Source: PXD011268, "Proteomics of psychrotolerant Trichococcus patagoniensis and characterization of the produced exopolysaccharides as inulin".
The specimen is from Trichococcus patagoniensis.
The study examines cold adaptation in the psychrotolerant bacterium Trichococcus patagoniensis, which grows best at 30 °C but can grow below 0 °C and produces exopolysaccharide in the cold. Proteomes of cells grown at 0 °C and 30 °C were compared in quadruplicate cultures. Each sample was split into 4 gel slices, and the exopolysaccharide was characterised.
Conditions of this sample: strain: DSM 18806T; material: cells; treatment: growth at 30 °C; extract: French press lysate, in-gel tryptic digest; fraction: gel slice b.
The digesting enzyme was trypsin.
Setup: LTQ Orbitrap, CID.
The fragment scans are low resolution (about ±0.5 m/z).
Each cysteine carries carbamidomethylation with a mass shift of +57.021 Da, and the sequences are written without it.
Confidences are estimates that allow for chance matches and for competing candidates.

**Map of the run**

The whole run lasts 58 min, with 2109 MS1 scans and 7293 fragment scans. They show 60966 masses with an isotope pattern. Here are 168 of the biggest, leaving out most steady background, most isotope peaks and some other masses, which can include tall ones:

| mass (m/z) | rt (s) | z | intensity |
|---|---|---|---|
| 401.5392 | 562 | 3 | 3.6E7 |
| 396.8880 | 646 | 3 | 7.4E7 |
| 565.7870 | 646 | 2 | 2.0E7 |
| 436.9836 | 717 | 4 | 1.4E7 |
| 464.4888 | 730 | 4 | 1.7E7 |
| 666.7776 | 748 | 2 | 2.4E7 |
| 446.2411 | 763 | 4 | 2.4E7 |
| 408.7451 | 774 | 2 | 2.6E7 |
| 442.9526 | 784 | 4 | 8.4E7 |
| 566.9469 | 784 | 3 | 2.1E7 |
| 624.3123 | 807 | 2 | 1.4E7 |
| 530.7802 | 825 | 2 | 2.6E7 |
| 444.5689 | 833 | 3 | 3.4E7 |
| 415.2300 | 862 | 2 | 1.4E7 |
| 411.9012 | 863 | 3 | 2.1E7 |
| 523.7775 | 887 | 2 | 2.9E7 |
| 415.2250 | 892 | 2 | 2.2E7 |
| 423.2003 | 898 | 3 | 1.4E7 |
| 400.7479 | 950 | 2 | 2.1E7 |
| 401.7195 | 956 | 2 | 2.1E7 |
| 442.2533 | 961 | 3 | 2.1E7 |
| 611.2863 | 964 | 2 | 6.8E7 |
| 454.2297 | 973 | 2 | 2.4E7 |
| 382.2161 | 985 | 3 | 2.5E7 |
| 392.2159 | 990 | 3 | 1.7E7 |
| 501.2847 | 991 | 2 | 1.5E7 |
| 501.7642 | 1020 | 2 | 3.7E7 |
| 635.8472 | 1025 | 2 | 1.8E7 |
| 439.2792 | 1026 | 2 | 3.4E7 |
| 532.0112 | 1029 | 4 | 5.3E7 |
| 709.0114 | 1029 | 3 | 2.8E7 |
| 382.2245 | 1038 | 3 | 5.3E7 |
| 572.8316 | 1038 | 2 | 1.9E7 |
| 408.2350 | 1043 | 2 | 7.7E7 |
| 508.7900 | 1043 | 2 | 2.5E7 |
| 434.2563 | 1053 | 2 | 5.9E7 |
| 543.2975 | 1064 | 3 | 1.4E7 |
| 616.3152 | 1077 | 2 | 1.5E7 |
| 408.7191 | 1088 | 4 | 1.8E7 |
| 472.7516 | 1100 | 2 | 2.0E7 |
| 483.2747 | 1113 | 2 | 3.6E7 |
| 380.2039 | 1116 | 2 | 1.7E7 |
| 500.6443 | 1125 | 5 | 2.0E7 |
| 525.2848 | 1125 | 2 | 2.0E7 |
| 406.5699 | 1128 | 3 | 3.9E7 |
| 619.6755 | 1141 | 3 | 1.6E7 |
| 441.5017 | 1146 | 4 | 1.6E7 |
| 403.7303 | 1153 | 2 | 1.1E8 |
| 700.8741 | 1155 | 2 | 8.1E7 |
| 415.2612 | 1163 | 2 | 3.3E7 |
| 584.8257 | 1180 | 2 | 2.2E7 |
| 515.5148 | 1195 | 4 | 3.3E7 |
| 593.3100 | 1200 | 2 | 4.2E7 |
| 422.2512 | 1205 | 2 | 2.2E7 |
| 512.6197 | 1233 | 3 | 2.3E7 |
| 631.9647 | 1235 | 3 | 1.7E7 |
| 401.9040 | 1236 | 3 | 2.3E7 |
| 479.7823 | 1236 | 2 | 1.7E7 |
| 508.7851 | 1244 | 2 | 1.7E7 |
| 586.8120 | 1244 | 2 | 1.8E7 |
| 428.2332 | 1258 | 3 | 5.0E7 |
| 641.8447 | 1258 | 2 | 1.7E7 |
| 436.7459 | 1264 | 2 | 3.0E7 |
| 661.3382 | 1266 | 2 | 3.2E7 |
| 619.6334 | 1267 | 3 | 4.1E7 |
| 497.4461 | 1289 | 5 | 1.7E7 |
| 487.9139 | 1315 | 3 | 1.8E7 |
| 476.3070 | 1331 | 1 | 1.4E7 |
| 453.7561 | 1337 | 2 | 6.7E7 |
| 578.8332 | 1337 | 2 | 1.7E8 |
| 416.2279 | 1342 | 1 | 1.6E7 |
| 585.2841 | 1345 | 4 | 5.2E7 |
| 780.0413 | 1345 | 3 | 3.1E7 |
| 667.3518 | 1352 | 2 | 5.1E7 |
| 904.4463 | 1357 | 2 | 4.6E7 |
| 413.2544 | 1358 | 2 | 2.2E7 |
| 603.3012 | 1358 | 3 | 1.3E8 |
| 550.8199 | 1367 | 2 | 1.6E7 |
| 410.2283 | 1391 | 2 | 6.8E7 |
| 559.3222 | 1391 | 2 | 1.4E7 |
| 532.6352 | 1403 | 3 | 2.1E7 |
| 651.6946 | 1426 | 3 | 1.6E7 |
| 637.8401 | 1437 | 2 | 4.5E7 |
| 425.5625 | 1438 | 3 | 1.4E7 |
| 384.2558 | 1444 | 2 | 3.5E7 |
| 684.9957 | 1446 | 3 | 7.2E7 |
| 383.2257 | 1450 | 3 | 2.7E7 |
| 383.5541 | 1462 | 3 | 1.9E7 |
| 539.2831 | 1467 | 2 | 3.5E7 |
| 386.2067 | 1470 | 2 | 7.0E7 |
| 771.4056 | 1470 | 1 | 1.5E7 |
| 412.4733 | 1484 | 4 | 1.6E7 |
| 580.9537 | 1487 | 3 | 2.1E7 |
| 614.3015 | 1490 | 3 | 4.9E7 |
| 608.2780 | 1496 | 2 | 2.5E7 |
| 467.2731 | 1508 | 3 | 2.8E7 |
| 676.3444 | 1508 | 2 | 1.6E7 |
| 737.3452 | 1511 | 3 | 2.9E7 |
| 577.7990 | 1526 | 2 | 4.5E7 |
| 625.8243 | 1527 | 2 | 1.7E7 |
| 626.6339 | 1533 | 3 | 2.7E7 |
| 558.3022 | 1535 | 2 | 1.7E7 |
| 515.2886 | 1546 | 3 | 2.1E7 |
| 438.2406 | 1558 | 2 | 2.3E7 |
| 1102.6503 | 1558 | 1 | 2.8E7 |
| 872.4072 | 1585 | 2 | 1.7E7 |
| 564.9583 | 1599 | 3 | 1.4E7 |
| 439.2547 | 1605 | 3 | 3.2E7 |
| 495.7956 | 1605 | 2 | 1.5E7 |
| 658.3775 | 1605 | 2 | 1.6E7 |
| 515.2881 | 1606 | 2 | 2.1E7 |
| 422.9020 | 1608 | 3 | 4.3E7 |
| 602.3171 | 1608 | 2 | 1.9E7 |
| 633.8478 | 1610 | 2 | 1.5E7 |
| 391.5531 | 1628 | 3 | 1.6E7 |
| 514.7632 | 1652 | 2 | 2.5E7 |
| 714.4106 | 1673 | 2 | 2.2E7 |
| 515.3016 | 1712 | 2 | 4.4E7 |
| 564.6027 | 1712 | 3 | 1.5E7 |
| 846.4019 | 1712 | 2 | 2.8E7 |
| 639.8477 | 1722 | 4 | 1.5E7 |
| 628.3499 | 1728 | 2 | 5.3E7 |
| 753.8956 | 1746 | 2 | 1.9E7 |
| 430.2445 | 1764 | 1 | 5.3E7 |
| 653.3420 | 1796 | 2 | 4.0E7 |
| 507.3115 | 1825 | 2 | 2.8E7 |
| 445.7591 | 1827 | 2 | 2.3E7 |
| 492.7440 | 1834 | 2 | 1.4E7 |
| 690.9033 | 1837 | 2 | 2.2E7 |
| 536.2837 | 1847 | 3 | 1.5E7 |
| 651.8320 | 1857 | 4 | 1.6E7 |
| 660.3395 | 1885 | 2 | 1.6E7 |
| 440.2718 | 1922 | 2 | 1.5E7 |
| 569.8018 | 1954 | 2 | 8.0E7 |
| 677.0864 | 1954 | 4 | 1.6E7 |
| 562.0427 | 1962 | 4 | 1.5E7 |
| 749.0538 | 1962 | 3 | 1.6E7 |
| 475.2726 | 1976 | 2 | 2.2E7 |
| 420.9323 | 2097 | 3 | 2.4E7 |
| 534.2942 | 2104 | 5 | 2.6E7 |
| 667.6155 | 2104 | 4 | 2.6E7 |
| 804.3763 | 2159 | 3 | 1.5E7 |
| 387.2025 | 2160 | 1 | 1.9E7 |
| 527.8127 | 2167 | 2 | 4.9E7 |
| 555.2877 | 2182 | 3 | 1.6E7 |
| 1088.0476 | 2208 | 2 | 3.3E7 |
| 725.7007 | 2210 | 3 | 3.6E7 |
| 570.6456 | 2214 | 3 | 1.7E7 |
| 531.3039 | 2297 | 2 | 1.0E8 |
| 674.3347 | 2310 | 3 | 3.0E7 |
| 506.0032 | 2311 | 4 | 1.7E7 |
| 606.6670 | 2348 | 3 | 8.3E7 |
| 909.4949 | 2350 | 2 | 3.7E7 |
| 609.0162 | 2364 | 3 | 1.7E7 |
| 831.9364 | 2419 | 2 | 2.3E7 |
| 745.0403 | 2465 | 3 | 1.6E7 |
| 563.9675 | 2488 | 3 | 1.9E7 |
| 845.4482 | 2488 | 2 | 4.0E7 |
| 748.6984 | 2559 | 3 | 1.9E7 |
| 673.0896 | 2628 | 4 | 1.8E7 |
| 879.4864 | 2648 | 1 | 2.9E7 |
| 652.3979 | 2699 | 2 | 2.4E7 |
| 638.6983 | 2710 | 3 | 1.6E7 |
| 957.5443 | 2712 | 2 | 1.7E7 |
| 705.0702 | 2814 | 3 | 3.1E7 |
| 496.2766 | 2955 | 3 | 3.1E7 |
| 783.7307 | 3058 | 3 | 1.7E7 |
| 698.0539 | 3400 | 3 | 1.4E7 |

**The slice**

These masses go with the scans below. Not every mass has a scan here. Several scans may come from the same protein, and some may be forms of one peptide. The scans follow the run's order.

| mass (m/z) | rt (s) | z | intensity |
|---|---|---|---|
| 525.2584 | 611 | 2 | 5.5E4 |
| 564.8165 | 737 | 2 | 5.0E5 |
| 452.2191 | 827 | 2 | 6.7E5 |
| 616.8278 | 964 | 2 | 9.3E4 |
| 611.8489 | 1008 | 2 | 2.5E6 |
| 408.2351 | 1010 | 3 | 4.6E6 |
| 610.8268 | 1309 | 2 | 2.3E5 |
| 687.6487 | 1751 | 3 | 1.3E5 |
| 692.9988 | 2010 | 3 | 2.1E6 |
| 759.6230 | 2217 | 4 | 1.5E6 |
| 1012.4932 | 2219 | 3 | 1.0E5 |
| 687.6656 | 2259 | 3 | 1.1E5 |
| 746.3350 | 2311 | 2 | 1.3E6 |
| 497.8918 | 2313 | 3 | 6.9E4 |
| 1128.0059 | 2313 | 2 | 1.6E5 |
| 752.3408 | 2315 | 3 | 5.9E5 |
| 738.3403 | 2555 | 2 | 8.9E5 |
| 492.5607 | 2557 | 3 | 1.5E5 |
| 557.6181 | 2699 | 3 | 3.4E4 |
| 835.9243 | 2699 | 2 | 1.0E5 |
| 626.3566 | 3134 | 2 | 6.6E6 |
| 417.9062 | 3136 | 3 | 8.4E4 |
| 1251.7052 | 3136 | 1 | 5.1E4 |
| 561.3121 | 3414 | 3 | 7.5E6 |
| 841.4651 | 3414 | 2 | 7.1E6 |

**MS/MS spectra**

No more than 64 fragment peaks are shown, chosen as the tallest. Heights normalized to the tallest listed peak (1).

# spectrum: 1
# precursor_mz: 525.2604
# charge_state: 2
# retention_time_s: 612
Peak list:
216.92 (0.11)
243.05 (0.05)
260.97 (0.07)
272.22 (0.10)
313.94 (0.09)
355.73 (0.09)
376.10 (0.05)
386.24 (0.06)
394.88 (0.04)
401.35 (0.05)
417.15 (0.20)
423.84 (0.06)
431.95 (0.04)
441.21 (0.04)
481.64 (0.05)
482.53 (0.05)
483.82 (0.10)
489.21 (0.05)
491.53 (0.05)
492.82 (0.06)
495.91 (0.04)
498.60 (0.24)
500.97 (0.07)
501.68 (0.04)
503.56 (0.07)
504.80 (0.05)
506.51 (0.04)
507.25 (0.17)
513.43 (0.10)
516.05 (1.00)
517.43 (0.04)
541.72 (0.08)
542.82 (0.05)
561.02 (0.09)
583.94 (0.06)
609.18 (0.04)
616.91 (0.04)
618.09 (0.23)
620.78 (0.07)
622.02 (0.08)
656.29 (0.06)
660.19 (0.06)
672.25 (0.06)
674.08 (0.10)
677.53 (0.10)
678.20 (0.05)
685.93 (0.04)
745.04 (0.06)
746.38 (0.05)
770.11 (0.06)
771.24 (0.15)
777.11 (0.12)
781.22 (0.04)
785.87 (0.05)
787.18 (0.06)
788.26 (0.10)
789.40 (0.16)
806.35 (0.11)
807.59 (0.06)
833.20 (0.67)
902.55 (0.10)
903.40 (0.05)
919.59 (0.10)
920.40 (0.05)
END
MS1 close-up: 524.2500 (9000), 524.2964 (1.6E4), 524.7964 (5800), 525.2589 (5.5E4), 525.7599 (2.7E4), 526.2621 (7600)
Marked peaks: y4 at 376.10, y5 at 489.21, y6 at 618.09, y8 at 833.20, y8(2+) at 417.15, b2 at 216.92, b4 at 431.95, b5 at 561.02, b6 at 674.08, prec-18(2+) at 516.05
Peptide candidates:
1) SESQEIASAK, firm
Protein: CCA-adding enzyme (cca, A0A2T5ILP5)

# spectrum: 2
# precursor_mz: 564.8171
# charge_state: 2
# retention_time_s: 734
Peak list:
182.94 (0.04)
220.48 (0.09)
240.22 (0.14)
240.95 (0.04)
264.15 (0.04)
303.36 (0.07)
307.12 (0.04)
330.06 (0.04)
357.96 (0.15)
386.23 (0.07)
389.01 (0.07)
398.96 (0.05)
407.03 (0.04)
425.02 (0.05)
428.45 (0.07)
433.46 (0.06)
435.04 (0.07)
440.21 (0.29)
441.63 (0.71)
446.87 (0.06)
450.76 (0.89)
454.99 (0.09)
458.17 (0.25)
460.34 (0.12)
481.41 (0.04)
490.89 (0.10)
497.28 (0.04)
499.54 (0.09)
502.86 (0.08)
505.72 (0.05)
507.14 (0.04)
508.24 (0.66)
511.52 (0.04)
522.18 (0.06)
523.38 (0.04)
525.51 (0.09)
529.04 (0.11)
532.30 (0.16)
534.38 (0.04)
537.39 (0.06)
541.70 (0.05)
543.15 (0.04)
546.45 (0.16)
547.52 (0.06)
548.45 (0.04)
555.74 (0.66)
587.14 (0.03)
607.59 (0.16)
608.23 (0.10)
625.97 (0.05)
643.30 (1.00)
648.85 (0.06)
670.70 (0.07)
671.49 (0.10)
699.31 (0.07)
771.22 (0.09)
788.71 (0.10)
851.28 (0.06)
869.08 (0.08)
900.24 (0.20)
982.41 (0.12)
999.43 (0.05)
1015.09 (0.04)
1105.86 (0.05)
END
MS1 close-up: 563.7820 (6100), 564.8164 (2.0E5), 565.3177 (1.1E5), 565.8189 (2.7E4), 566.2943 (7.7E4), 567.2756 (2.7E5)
Marked peaks: y4 at 458.17, y6 at 643.30, y7 at 771.22, y7(2+) at 386.23, y8 at 900.24, y8(2+) at 450.76, y9(2+) at 508.24, b3 at 357.96, b5 at 543.15, b8 at 869.08, b9 at 982.41, y4-18 at 440.21, y8-18(2+) at 441.63, b8-18 at 851.28, a3 at 330.06, prec-18(2+) at 555.74
Peptide candidates:
1) LDEKGQPTLK, firm
Protein: Glutamine synthetase (C8U37_111101, A0A2T5IJL2)

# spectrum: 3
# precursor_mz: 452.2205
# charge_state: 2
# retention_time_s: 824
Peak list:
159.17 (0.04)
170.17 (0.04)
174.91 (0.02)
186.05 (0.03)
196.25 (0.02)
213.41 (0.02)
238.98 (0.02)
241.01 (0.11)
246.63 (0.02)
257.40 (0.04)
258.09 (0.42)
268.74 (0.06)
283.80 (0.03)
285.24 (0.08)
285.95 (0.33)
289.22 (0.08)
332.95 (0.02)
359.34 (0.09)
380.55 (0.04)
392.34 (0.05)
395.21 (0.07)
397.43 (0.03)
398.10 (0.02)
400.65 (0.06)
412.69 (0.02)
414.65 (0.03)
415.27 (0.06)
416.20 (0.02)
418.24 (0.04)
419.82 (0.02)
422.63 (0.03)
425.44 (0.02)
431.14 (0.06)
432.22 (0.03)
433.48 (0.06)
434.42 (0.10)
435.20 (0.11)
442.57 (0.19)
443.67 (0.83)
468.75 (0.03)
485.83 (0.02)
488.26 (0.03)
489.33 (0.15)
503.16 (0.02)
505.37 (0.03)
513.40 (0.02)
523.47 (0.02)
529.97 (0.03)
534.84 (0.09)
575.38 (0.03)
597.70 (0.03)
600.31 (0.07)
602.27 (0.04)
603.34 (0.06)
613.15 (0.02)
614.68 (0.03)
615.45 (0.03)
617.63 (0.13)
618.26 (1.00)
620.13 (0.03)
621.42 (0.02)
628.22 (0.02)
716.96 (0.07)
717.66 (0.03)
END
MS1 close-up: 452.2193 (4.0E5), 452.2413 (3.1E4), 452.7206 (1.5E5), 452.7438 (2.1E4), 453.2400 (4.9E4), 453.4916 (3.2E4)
Marked peaks: y2 at 289.22, y3 at 418.24, y4 at 489.33, y5 at 618.26, y6(2+) at 359.34, b2 at 285.95, b3 at 415.27, y5-18 at 600.31, a2 at 258.09, prec-18(2+) at 443.67, b3 M+1 at 416.20
Peptide candidates:
1) WVEAENR, firm
Protein: PepF/M3 family oligoendopeptidase (C8U37_109111, A0A2T5IKJ4)

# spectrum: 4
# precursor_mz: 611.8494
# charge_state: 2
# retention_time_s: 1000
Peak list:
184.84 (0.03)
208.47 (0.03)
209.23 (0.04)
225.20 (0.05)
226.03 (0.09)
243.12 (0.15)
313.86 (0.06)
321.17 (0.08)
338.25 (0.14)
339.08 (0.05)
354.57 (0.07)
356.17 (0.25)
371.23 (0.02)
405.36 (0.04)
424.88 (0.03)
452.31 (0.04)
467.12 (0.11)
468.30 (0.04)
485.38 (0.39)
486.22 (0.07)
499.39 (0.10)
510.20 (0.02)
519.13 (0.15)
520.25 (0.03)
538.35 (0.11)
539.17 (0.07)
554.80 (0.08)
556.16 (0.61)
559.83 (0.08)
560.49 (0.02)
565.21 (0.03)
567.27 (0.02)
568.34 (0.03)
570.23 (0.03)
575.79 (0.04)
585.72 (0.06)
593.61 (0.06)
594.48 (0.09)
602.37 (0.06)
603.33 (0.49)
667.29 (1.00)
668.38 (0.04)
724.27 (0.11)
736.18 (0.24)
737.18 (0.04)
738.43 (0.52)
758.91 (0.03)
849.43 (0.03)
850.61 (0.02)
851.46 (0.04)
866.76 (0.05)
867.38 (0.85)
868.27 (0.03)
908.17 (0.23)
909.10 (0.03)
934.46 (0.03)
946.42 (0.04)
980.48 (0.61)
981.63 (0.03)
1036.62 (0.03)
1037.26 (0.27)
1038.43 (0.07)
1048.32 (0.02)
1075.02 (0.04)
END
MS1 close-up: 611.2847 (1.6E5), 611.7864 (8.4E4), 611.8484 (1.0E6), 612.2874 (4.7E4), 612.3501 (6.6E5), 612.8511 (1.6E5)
Marked peaks: y4 at 499.39, y5 at 570.23, y6 at 667.29, y7 at 738.43, y8 at 867.38, y9 at 980.48, y10(2+) at 554.80, b2 at 243.12, b3 at 356.17, b4 at 485.38, b5 at 556.16, b7 at 724.27, b9 at 934.46, y8-18 at 849.43, b2-18 at 225.20, b2-17 at 226.03, b3-18 at 338.25, b4-18 at 467.12, b5-18 at 538.35, b4 M+1 at 486.22, y6 M+1 at 668.38, y8 M+1 at 868.27, y9 M+1 at 981.63
Peptide candidates:
1) NKLEAPAPINR, firm
Protein: Glutamine synthetase (C8U37_111101, A0A2T5IJL2)

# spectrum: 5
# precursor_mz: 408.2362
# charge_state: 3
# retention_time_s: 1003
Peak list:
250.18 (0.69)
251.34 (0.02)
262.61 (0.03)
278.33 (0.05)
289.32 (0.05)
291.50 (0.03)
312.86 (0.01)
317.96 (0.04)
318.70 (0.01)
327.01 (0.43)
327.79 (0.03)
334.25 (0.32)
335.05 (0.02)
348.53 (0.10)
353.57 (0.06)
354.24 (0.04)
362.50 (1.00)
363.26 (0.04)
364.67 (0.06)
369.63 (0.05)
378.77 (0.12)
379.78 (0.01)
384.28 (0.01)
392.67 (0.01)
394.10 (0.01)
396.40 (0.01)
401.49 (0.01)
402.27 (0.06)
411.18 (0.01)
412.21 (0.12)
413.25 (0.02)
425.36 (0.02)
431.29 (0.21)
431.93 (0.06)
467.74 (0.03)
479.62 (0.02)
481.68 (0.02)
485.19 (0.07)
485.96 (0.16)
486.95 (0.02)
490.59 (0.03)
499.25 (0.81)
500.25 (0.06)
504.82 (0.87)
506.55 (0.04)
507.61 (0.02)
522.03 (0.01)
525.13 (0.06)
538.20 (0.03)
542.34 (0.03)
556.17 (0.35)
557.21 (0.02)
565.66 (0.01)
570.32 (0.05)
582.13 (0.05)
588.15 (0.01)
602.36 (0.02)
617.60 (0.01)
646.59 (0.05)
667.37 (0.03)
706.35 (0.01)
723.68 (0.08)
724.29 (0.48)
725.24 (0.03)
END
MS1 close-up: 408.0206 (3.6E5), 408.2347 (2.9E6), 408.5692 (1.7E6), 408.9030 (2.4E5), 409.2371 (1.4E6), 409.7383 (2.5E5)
Same neutral mass as scan 4, in a different charge state and at about the same time. Recurring here: that scan's b4, b5, b7, y4, y5 and y6.
Marked peaks: y4 at 499.25, y4(2+) at 250.18, y5 at 570.32, y6 at 667.37, y6(2+) at 334.25, y7(2+) at 369.63, b4 at 485.19, b5 at 556.17, b6(2+) at 327.01, b7 at 724.29, b7(2+) at 362.50, b9(2+) at 467.74, b5-18 at 538.20, y4 M+1 at 500.25, b5 M+1 at 557.21, b7 M+1 at 725.24
Peptide candidates:
1) NKLEAPAPINR, firm
Protein: Glutamine synthetase (C8U37_111101, A0A2T5IJL2)

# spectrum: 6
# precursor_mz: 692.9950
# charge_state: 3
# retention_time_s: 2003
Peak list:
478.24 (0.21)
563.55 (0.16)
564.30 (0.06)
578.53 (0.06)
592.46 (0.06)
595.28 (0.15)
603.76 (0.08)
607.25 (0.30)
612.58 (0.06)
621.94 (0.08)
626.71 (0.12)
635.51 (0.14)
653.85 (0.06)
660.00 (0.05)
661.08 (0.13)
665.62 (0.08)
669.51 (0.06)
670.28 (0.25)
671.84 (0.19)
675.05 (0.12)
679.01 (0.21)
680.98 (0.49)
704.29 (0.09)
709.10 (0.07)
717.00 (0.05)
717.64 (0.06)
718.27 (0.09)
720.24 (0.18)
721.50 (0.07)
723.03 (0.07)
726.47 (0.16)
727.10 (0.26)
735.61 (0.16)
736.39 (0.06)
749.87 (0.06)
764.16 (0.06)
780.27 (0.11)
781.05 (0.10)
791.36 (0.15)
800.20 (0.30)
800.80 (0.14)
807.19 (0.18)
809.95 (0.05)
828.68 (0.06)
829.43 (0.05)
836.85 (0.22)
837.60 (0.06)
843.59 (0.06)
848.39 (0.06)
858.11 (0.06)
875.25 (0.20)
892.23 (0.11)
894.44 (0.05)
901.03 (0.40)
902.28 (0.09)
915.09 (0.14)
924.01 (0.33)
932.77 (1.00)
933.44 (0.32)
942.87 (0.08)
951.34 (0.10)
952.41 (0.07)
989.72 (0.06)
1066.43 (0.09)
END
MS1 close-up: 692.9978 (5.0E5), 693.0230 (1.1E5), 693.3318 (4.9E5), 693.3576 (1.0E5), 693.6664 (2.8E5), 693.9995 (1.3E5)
Marked peaks: y4 at 478.24, y6 at 720.24, y7 at 807.19, y8 at 894.44, y9 at 951.34, y10 at 1066.43, y12(2+) at 680.98, y15(2+) at 875.25, y16(2+) at 932.77, b9(2+) at 563.55, b10(2+) at 592.46, b13(2+) at 735.61, b14(2+) at 800.20, b15(2+) at 828.68, b16(2+) at 902.28, y16-18(2+) at 924.01, y5 or y11(2+) at 607.25, y9 M+1 at 952.41
Peptide candidates:
1) VLDNKM(ox)M(ox)FDGSSIEGFVR, firm
Protein: Glutamine synthetase (C8U37_111101, A0A2T5IJL2)

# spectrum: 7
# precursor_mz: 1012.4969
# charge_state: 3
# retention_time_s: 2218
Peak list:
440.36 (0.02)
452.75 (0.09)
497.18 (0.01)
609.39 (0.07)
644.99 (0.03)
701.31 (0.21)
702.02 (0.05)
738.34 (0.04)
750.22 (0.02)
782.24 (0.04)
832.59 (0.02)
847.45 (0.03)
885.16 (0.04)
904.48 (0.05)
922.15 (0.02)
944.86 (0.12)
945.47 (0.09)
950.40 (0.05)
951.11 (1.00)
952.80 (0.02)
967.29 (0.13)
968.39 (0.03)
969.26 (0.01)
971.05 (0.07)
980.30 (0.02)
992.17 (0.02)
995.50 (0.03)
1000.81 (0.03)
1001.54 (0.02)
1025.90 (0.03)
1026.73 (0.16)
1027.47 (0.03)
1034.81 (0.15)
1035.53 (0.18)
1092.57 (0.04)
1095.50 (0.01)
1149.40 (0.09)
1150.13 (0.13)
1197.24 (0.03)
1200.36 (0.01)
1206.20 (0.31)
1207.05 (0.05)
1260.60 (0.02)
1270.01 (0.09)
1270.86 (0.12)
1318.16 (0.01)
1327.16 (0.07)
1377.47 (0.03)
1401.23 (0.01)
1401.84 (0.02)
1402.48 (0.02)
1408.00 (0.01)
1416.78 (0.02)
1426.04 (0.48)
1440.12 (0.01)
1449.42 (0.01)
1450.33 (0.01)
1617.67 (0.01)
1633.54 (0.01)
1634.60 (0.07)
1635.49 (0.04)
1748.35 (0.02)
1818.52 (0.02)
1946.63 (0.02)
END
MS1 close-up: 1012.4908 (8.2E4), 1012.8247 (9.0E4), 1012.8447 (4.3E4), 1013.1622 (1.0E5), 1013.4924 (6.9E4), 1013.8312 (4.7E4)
Marked peaks: y7 at 904.48, y7(2+) at 452.75, y11(2+) at 644.99, y12(2+) at 701.31, y17(2+) at 971.05, y18(2+) at 1034.81, y19(2+) at 1092.57, y20(2+) at 1149.40, y21(2+) at 1206.20, y22(2+) at 1270.01, y24(2+) at 1377.47, y25(2+) at 1426.04, y25(3+) at 951.11, b5 at 497.18, b7 at 738.34, b9 at 967.29, b15 at 1634.60, y18-18(2+) at 1025.90, y25-18(3+) at 944.86, b9-17 at 950.40, b9 M+1 at 968.39, b15 M+1 at 1635.49
Peptide candidates:
1) GQPTLKLNDQGGYFDLAPTDLGENCRR, firm
Protein: Glutamine synthetase (C8U37_111101, A0A2T5IJL2)

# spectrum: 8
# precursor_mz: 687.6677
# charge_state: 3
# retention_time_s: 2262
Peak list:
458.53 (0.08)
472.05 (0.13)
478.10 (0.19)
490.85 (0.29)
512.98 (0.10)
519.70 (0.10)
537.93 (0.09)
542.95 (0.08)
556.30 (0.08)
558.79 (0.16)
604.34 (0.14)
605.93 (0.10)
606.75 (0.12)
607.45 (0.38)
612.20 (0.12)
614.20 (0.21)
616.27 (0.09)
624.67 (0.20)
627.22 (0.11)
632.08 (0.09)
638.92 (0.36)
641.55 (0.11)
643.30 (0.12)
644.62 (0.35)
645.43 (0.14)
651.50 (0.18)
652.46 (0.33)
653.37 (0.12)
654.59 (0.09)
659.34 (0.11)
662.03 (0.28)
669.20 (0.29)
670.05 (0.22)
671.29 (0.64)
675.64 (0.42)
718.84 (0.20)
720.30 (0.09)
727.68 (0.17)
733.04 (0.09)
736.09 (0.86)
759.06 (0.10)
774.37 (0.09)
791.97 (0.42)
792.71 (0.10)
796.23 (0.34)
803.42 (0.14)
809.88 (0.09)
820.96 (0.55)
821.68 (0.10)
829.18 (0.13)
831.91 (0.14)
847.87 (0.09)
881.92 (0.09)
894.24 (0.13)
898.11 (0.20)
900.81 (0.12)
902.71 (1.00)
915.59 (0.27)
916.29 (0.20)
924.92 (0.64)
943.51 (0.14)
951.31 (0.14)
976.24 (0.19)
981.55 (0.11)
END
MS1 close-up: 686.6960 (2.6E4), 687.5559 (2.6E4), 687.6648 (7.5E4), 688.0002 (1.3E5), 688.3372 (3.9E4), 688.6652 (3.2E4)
Against scan 6, this peptide measures about 15.98 Da lighter. The peaks in common include that scan's y4 and y6. Moved by the same mass, divided by the ion's charge: that scan's b15(2+) to 820.96, y16(2+) to 924.92.
Marked peaks: y4 at 478.10, y6 at 720.30, y16(2+) at 924.92, y17(2+) at 981.55, b12(2+) at 671.29, b14(2+) at 792.71, b15(2+) at 820.96, y5 or y11(2+) at 607.45
Peptide candidates:
1) VLDNKM(ox)MFDGSSIEGFVR, tentative
2) VLDNKMM(ox)FDGSSIEGFVR, tentative
Too few site-determining ions to place the modification firmly.
Protein: Glutamine synthetase (C8U37_111101, A0A2T5IJL2)

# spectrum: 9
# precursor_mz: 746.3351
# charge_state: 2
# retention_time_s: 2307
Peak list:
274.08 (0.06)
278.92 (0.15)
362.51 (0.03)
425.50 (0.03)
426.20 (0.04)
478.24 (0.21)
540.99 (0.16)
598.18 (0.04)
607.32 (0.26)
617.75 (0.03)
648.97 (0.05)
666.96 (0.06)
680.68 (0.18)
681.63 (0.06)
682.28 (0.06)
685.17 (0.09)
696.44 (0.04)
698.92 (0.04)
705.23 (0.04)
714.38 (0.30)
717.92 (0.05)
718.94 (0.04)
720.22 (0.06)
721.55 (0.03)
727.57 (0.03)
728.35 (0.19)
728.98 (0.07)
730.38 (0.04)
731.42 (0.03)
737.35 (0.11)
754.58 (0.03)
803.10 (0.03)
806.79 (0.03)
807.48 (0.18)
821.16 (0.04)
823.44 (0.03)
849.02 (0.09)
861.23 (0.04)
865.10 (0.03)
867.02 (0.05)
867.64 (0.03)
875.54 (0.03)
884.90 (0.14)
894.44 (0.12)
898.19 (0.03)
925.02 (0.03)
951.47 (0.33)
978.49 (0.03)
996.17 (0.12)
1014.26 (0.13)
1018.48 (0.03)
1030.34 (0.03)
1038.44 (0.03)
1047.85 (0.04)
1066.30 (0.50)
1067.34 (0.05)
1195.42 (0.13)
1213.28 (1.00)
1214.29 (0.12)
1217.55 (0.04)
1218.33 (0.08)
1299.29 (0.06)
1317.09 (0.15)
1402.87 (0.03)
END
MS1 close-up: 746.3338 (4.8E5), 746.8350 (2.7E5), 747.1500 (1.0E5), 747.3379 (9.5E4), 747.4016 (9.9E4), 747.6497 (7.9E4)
Against scan 6, the neutral mass is about 585.31 Da lighter. Shared peaks include that scan's y4, y6, y7, y8, y9, y10 and y12(2+).
Marked peaks: y2 at 274.08, y4 at 478.24, y6 at 720.22, y7 at 807.48, y8 at 894.44, y9 at 951.47, y10 at 1066.30, y11 at 1213.28, y12(2+) at 680.68, b2 at 278.92, b3 at 426.20, b4 at 540.99, b6 at 685.17, b9 at 1014.26, b11 at 1218.33, y11-18 at 1195.42, b6-18 at 666.96, b9-18 at 996.17, b12-18 at 1299.29, y5 or y11(2+) at 607.32, prec-18(2+) at 737.35, y10 M+1 at 1067.34, y11 M+1 at 1214.29
Peptide candidates:
1) MM(ox)FDGSSIEGFVR, good
2) M(ox)MFDGSSIEGFVR, speculative
Too few site-determining ions to place the modification firmly.
Protein: Glutamine synthetase (C8U37_111101, A0A2T5IJL2)

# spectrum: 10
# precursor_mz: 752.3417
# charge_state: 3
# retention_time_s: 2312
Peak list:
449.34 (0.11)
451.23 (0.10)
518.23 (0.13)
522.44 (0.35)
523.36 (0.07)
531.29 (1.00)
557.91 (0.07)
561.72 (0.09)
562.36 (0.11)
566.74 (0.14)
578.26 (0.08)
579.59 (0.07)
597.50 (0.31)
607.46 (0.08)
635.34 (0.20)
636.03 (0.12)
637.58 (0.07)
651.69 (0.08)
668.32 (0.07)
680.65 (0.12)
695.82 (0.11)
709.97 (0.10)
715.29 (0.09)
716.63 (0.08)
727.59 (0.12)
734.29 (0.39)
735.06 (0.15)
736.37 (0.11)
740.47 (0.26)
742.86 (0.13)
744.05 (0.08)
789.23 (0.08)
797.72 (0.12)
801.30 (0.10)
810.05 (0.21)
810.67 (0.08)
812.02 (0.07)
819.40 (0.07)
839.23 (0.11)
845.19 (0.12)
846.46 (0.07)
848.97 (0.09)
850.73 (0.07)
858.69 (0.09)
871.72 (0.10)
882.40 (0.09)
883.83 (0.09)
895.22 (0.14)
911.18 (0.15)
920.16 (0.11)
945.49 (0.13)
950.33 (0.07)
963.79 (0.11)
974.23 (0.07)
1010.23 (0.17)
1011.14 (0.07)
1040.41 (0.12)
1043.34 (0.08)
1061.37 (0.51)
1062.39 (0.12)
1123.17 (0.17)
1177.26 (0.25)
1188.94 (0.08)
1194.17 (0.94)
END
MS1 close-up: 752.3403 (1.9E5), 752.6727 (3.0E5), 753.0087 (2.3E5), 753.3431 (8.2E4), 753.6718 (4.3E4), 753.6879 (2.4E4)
Marked peaks: y4 at 578.26, y9 at 1061.37, y9(2+) at 531.29, y10(2+) at 566.74, y12(2+) at 680.65, b8 at 895.22, b9 at 1010.23, b10 at 1123.17, b10(2+) at 562.36, b11 at 1194.17, b11(2+) at 597.50, b15(2+) at 810.67, b16(2+) at 839.23, y7-18 at 845.19, y9-18 at 1043.34, b9 M+1 at 1011.14, y9 M+1 at 1062.39
Peptide candidates:
1) LNDQGGYFDLAPTDLGENCR, good
Protein: Glutamine synthetase (C8U37_111101, A0A2T5IJL2)

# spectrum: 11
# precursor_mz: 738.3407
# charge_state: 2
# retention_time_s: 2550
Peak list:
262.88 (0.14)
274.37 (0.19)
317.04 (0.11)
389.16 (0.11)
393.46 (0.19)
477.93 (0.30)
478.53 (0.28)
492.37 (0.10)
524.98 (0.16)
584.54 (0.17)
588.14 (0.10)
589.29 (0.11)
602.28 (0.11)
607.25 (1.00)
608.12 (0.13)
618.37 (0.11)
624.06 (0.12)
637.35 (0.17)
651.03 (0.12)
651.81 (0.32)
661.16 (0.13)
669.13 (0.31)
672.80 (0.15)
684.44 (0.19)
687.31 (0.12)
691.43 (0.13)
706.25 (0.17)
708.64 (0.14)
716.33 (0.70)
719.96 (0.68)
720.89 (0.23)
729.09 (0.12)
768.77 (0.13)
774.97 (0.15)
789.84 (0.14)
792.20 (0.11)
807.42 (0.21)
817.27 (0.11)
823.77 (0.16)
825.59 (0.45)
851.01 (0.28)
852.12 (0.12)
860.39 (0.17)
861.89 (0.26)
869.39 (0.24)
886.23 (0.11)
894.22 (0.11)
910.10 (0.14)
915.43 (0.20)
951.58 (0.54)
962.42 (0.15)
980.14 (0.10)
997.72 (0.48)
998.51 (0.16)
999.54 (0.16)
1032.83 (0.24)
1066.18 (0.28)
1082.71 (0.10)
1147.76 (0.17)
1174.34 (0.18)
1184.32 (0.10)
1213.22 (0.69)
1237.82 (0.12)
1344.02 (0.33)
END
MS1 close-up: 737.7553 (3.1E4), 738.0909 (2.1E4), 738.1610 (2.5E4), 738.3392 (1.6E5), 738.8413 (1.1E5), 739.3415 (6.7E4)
Relative to scan 9, the neutral mass is about 15.99 Da lighter. Recurring here: that scan's y2, y7, y9 and y11. Shifted by that mass, divided by the ion's charge: scan 9's b2 to 262.88, b6 to 669.13, y12(2+) to 672.80.
Marked peaks: y2 at 274.37, y5 at 607.25, y7 at 807.42, y9 at 951.58, y11 at 1213.22, y12(2+) at 672.80, b2 at 262.88, b6 at 669.13, b8 at 869.39, y5-18 at 589.29, b11-18 at 1184.32, b4 or y10-18(2+) at 524.98, y5 M+1 at 608.12
Peptide candidates:
1) MMFDGSSIEGFVR, firm
Protein: Glutamine synthetase (C8U37_111101, A0A2T5IJL2)

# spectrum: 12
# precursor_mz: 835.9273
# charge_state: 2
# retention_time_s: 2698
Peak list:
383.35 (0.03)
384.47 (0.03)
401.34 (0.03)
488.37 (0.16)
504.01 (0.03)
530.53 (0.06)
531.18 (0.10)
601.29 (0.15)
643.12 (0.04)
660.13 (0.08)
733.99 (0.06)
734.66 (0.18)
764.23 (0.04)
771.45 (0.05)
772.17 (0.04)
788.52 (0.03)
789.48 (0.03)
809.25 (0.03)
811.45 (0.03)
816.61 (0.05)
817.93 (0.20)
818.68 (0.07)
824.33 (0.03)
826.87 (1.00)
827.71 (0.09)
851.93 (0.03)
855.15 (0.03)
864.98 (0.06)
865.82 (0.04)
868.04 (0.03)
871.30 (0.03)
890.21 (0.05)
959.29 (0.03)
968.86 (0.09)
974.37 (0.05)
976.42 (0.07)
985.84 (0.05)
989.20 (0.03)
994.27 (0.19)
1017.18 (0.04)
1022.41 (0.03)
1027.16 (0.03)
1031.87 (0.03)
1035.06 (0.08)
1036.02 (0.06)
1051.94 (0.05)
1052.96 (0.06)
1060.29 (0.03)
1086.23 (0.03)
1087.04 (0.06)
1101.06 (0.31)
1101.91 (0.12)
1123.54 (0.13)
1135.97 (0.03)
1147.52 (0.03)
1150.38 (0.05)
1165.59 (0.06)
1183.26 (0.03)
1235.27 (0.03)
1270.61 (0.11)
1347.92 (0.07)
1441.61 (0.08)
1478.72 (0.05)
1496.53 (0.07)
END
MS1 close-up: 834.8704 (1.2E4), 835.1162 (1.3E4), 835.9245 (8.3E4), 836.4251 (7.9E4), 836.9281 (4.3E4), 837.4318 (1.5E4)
Marked peaks: y4 at 488.37, y5 at 601.29, y6 at 764.23, y8 at 994.27, y9 at 1123.54, y10 at 1270.61, y12 at 1441.61, b10 at 1183.26, b13 at 1496.53, y8-18 at 976.42, b5-17 at 531.18, b6-17 at 660.13, b8-17 at 890.21, b13-18 at 1478.72, prec-18(2+) at 826.87
Peptide candidates:
1) QTGNFEETYISLLR, firm
Protein: PepF/M3 family oligoendopeptidase (C8U37_109111, A0A2T5IKJ4)

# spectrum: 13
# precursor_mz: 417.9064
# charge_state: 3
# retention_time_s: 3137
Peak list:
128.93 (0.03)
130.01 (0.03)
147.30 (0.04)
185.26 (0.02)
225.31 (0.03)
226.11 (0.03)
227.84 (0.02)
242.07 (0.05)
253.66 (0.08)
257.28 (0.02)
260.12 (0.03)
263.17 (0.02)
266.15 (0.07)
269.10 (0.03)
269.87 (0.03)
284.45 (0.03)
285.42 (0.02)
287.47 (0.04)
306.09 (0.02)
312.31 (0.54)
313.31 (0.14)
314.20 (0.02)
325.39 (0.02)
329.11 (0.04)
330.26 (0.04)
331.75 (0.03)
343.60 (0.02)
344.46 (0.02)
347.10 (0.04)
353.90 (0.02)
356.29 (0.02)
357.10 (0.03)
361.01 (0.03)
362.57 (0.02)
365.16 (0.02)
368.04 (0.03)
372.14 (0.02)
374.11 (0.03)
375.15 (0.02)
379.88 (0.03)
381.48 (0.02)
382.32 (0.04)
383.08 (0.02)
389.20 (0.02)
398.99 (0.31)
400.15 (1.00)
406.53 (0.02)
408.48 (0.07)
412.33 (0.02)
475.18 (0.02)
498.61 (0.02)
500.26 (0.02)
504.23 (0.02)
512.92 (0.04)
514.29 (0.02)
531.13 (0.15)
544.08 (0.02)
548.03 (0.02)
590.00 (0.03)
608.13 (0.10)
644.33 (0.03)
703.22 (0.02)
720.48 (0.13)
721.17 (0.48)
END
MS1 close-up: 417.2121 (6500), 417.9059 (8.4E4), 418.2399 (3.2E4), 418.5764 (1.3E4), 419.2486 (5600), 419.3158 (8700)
Marked peaks: y2 at 260.12, y5 at 531.13, y5(2+) at 266.15, y6 at 644.33, b5 at 608.13, b6 at 721.17, y4-18 at 400.15, b3-18 at 374.11
Peptide candidates:
1) LMFTDILGTIK, firm
Protein: Glutamine synthetase (C8U37_111101, A0A2T5IJL2)

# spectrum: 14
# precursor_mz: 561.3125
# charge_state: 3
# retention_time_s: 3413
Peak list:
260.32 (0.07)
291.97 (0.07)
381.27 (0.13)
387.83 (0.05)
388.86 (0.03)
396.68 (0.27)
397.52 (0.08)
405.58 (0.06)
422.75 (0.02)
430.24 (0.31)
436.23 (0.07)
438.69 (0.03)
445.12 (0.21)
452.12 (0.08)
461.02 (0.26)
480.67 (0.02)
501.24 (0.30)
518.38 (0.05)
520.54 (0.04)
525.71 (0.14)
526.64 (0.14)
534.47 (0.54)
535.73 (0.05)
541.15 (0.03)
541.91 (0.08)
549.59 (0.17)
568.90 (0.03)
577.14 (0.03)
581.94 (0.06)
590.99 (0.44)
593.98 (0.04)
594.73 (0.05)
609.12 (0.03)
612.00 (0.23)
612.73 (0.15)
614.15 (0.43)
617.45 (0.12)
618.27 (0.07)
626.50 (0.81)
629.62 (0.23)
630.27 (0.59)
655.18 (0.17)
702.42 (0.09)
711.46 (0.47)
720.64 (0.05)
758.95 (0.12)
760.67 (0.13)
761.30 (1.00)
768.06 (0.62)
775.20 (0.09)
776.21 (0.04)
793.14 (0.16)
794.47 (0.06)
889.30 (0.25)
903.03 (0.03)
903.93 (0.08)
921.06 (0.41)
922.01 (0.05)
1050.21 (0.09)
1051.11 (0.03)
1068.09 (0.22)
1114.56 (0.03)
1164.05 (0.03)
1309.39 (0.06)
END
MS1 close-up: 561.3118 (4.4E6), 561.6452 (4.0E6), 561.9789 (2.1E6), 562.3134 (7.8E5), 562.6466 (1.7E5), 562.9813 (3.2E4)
Marked peaks: y4 at 430.24, y5 at 501.24, y6 at 614.15, y7 at 761.30, y7(2+) at 381.27, y8 at 889.30, y8(2+) at 445.12, y9(2+) at 526.64, y11(2+) at 612.73, y13(2+) at 720.64, b6 at 630.27, b7 at 793.14, b8 at 921.06, b8(2+) at 461.02, b9 at 1068.09, b9(2+) at 534.47, b10(2+) at 590.99, b11(2+) at 626.50, b12 at 1309.39, b12(2+) at 655.18, b13(2+) at 711.46, b14(2+) at 768.06, b5-18 at 541.15, b5-17 at 541.91, b6-18 at 612.00, b7-18 at 775.20, b8-18(2+) at 452.12, b9-18 at 1050.21, b9-18(2+) at 525.71, b7-18 M+1 at 776.21, b8 M+1 at 922.01, b9-18 M+1 at 1051.11
Peptide candidates:
1) QLSETAYQFIAGLIK, firm
Protein: Glutamine synthetase (C8U37_111101, A0A2T5IJL2)

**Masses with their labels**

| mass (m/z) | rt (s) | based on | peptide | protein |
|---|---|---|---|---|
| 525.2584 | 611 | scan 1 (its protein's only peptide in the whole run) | SESQEIASAK | cca (rests on one peptide) |
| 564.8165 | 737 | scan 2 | LDEKGQPTLK | Glutamine synthetase (A0A2T5IJL2) |
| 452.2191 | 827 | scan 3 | WVEAENR | PepF/M3 family oligoendopeptidase (A0A2T5IKJ4) |
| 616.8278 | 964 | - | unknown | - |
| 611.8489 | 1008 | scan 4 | NKLEAPAPINR | Glutamine synthetase (A0A2T5IJL2) |
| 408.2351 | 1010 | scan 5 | NKLEAPAPINR | Glutamine synthetase (A0A2T5IJL2) |
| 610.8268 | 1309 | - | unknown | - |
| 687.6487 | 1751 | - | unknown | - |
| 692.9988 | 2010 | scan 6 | VLDNKM(ox)M(ox)FDGSSIEGFVR | Glutamine synthetase (A0A2T5IJL2) |
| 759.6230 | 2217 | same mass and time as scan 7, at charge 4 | GQPTLKLNDQGGYFDLAPTDLGENCRR | Glutamine synthetase (A0A2T5IJL2) |
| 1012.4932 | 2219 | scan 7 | GQPTLKLNDQGGYFDLAPTDLGENCRR | Glutamine synthetase (A0A2T5IJL2) |
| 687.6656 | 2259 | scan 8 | VLDNKM(ox)MFDGSSIEGFVR (site uncertain) | Glutamine synthetase (A0A2T5IJL2) |
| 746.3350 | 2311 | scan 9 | MM(ox)FDGSSIEGFVR (site uncertain) | Glutamine synthetase (A0A2T5IJL2) |
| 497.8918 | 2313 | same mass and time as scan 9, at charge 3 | MM(ox)FDGSSIEGFVR (site uncertain) | Glutamine synthetase (A0A2T5IJL2) |
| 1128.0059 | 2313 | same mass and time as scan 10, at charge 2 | LNDQGGYFDLAPTDLGENCR | Glutamine synthetase (A0A2T5IJL2) |
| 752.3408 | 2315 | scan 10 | LNDQGGYFDLAPTDLGENCR | Glutamine synthetase (A0A2T5IJL2) |
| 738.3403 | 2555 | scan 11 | MMFDGSSIEGFVR | Glutamine synthetase (A0A2T5IJL2) |
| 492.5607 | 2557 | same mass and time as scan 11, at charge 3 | MMFDGSSIEGFVR | Glutamine synthetase (A0A2T5IJL2) |
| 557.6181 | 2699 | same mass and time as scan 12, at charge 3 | QTGNFEETYISLLR | PepF/M3 family oligoendopeptidase (A0A2T5IKJ4) |
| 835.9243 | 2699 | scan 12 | QTGNFEETYISLLR | PepF/M3 family oligoendopeptidase (A0A2T5IKJ4) |
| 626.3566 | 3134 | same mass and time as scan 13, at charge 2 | LMFTDILGTIK | Glutamine synthetase (A0A2T5IJL2) |
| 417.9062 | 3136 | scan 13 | LMFTDILGTIK | Glutamine synthetase (A0A2T5IJL2) |
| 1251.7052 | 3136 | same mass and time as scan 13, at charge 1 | LMFTDILGTIK | Glutamine synthetase (A0A2T5IJL2) |
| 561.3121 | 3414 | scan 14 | QLSETAYQFIAGLIK | Glutamine synthetase (A0A2T5IJL2) |
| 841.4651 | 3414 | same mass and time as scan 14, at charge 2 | QLSETAYQFIAGLIK | Glutamine synthetase (A0A2T5IJL2) |

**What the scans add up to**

- Scans 2, 4, 5, 6, 7, 8, 9, 10, 11, 13 and 14: 8 peptides of Glutamine synthetase (C8U37_111101, A0A2T5IJL2). These scans cover residues 23-33, 45-62, 140-170, 266-280 and 360-370 of its 444 residues.
- Scans 3 and 12: 2 peptides of PepF/M3 family oligoendopeptidase (C8U37_109111, A0A2T5IKJ4). These scans cover residues 348-354 and 542-555 of its 602 residues.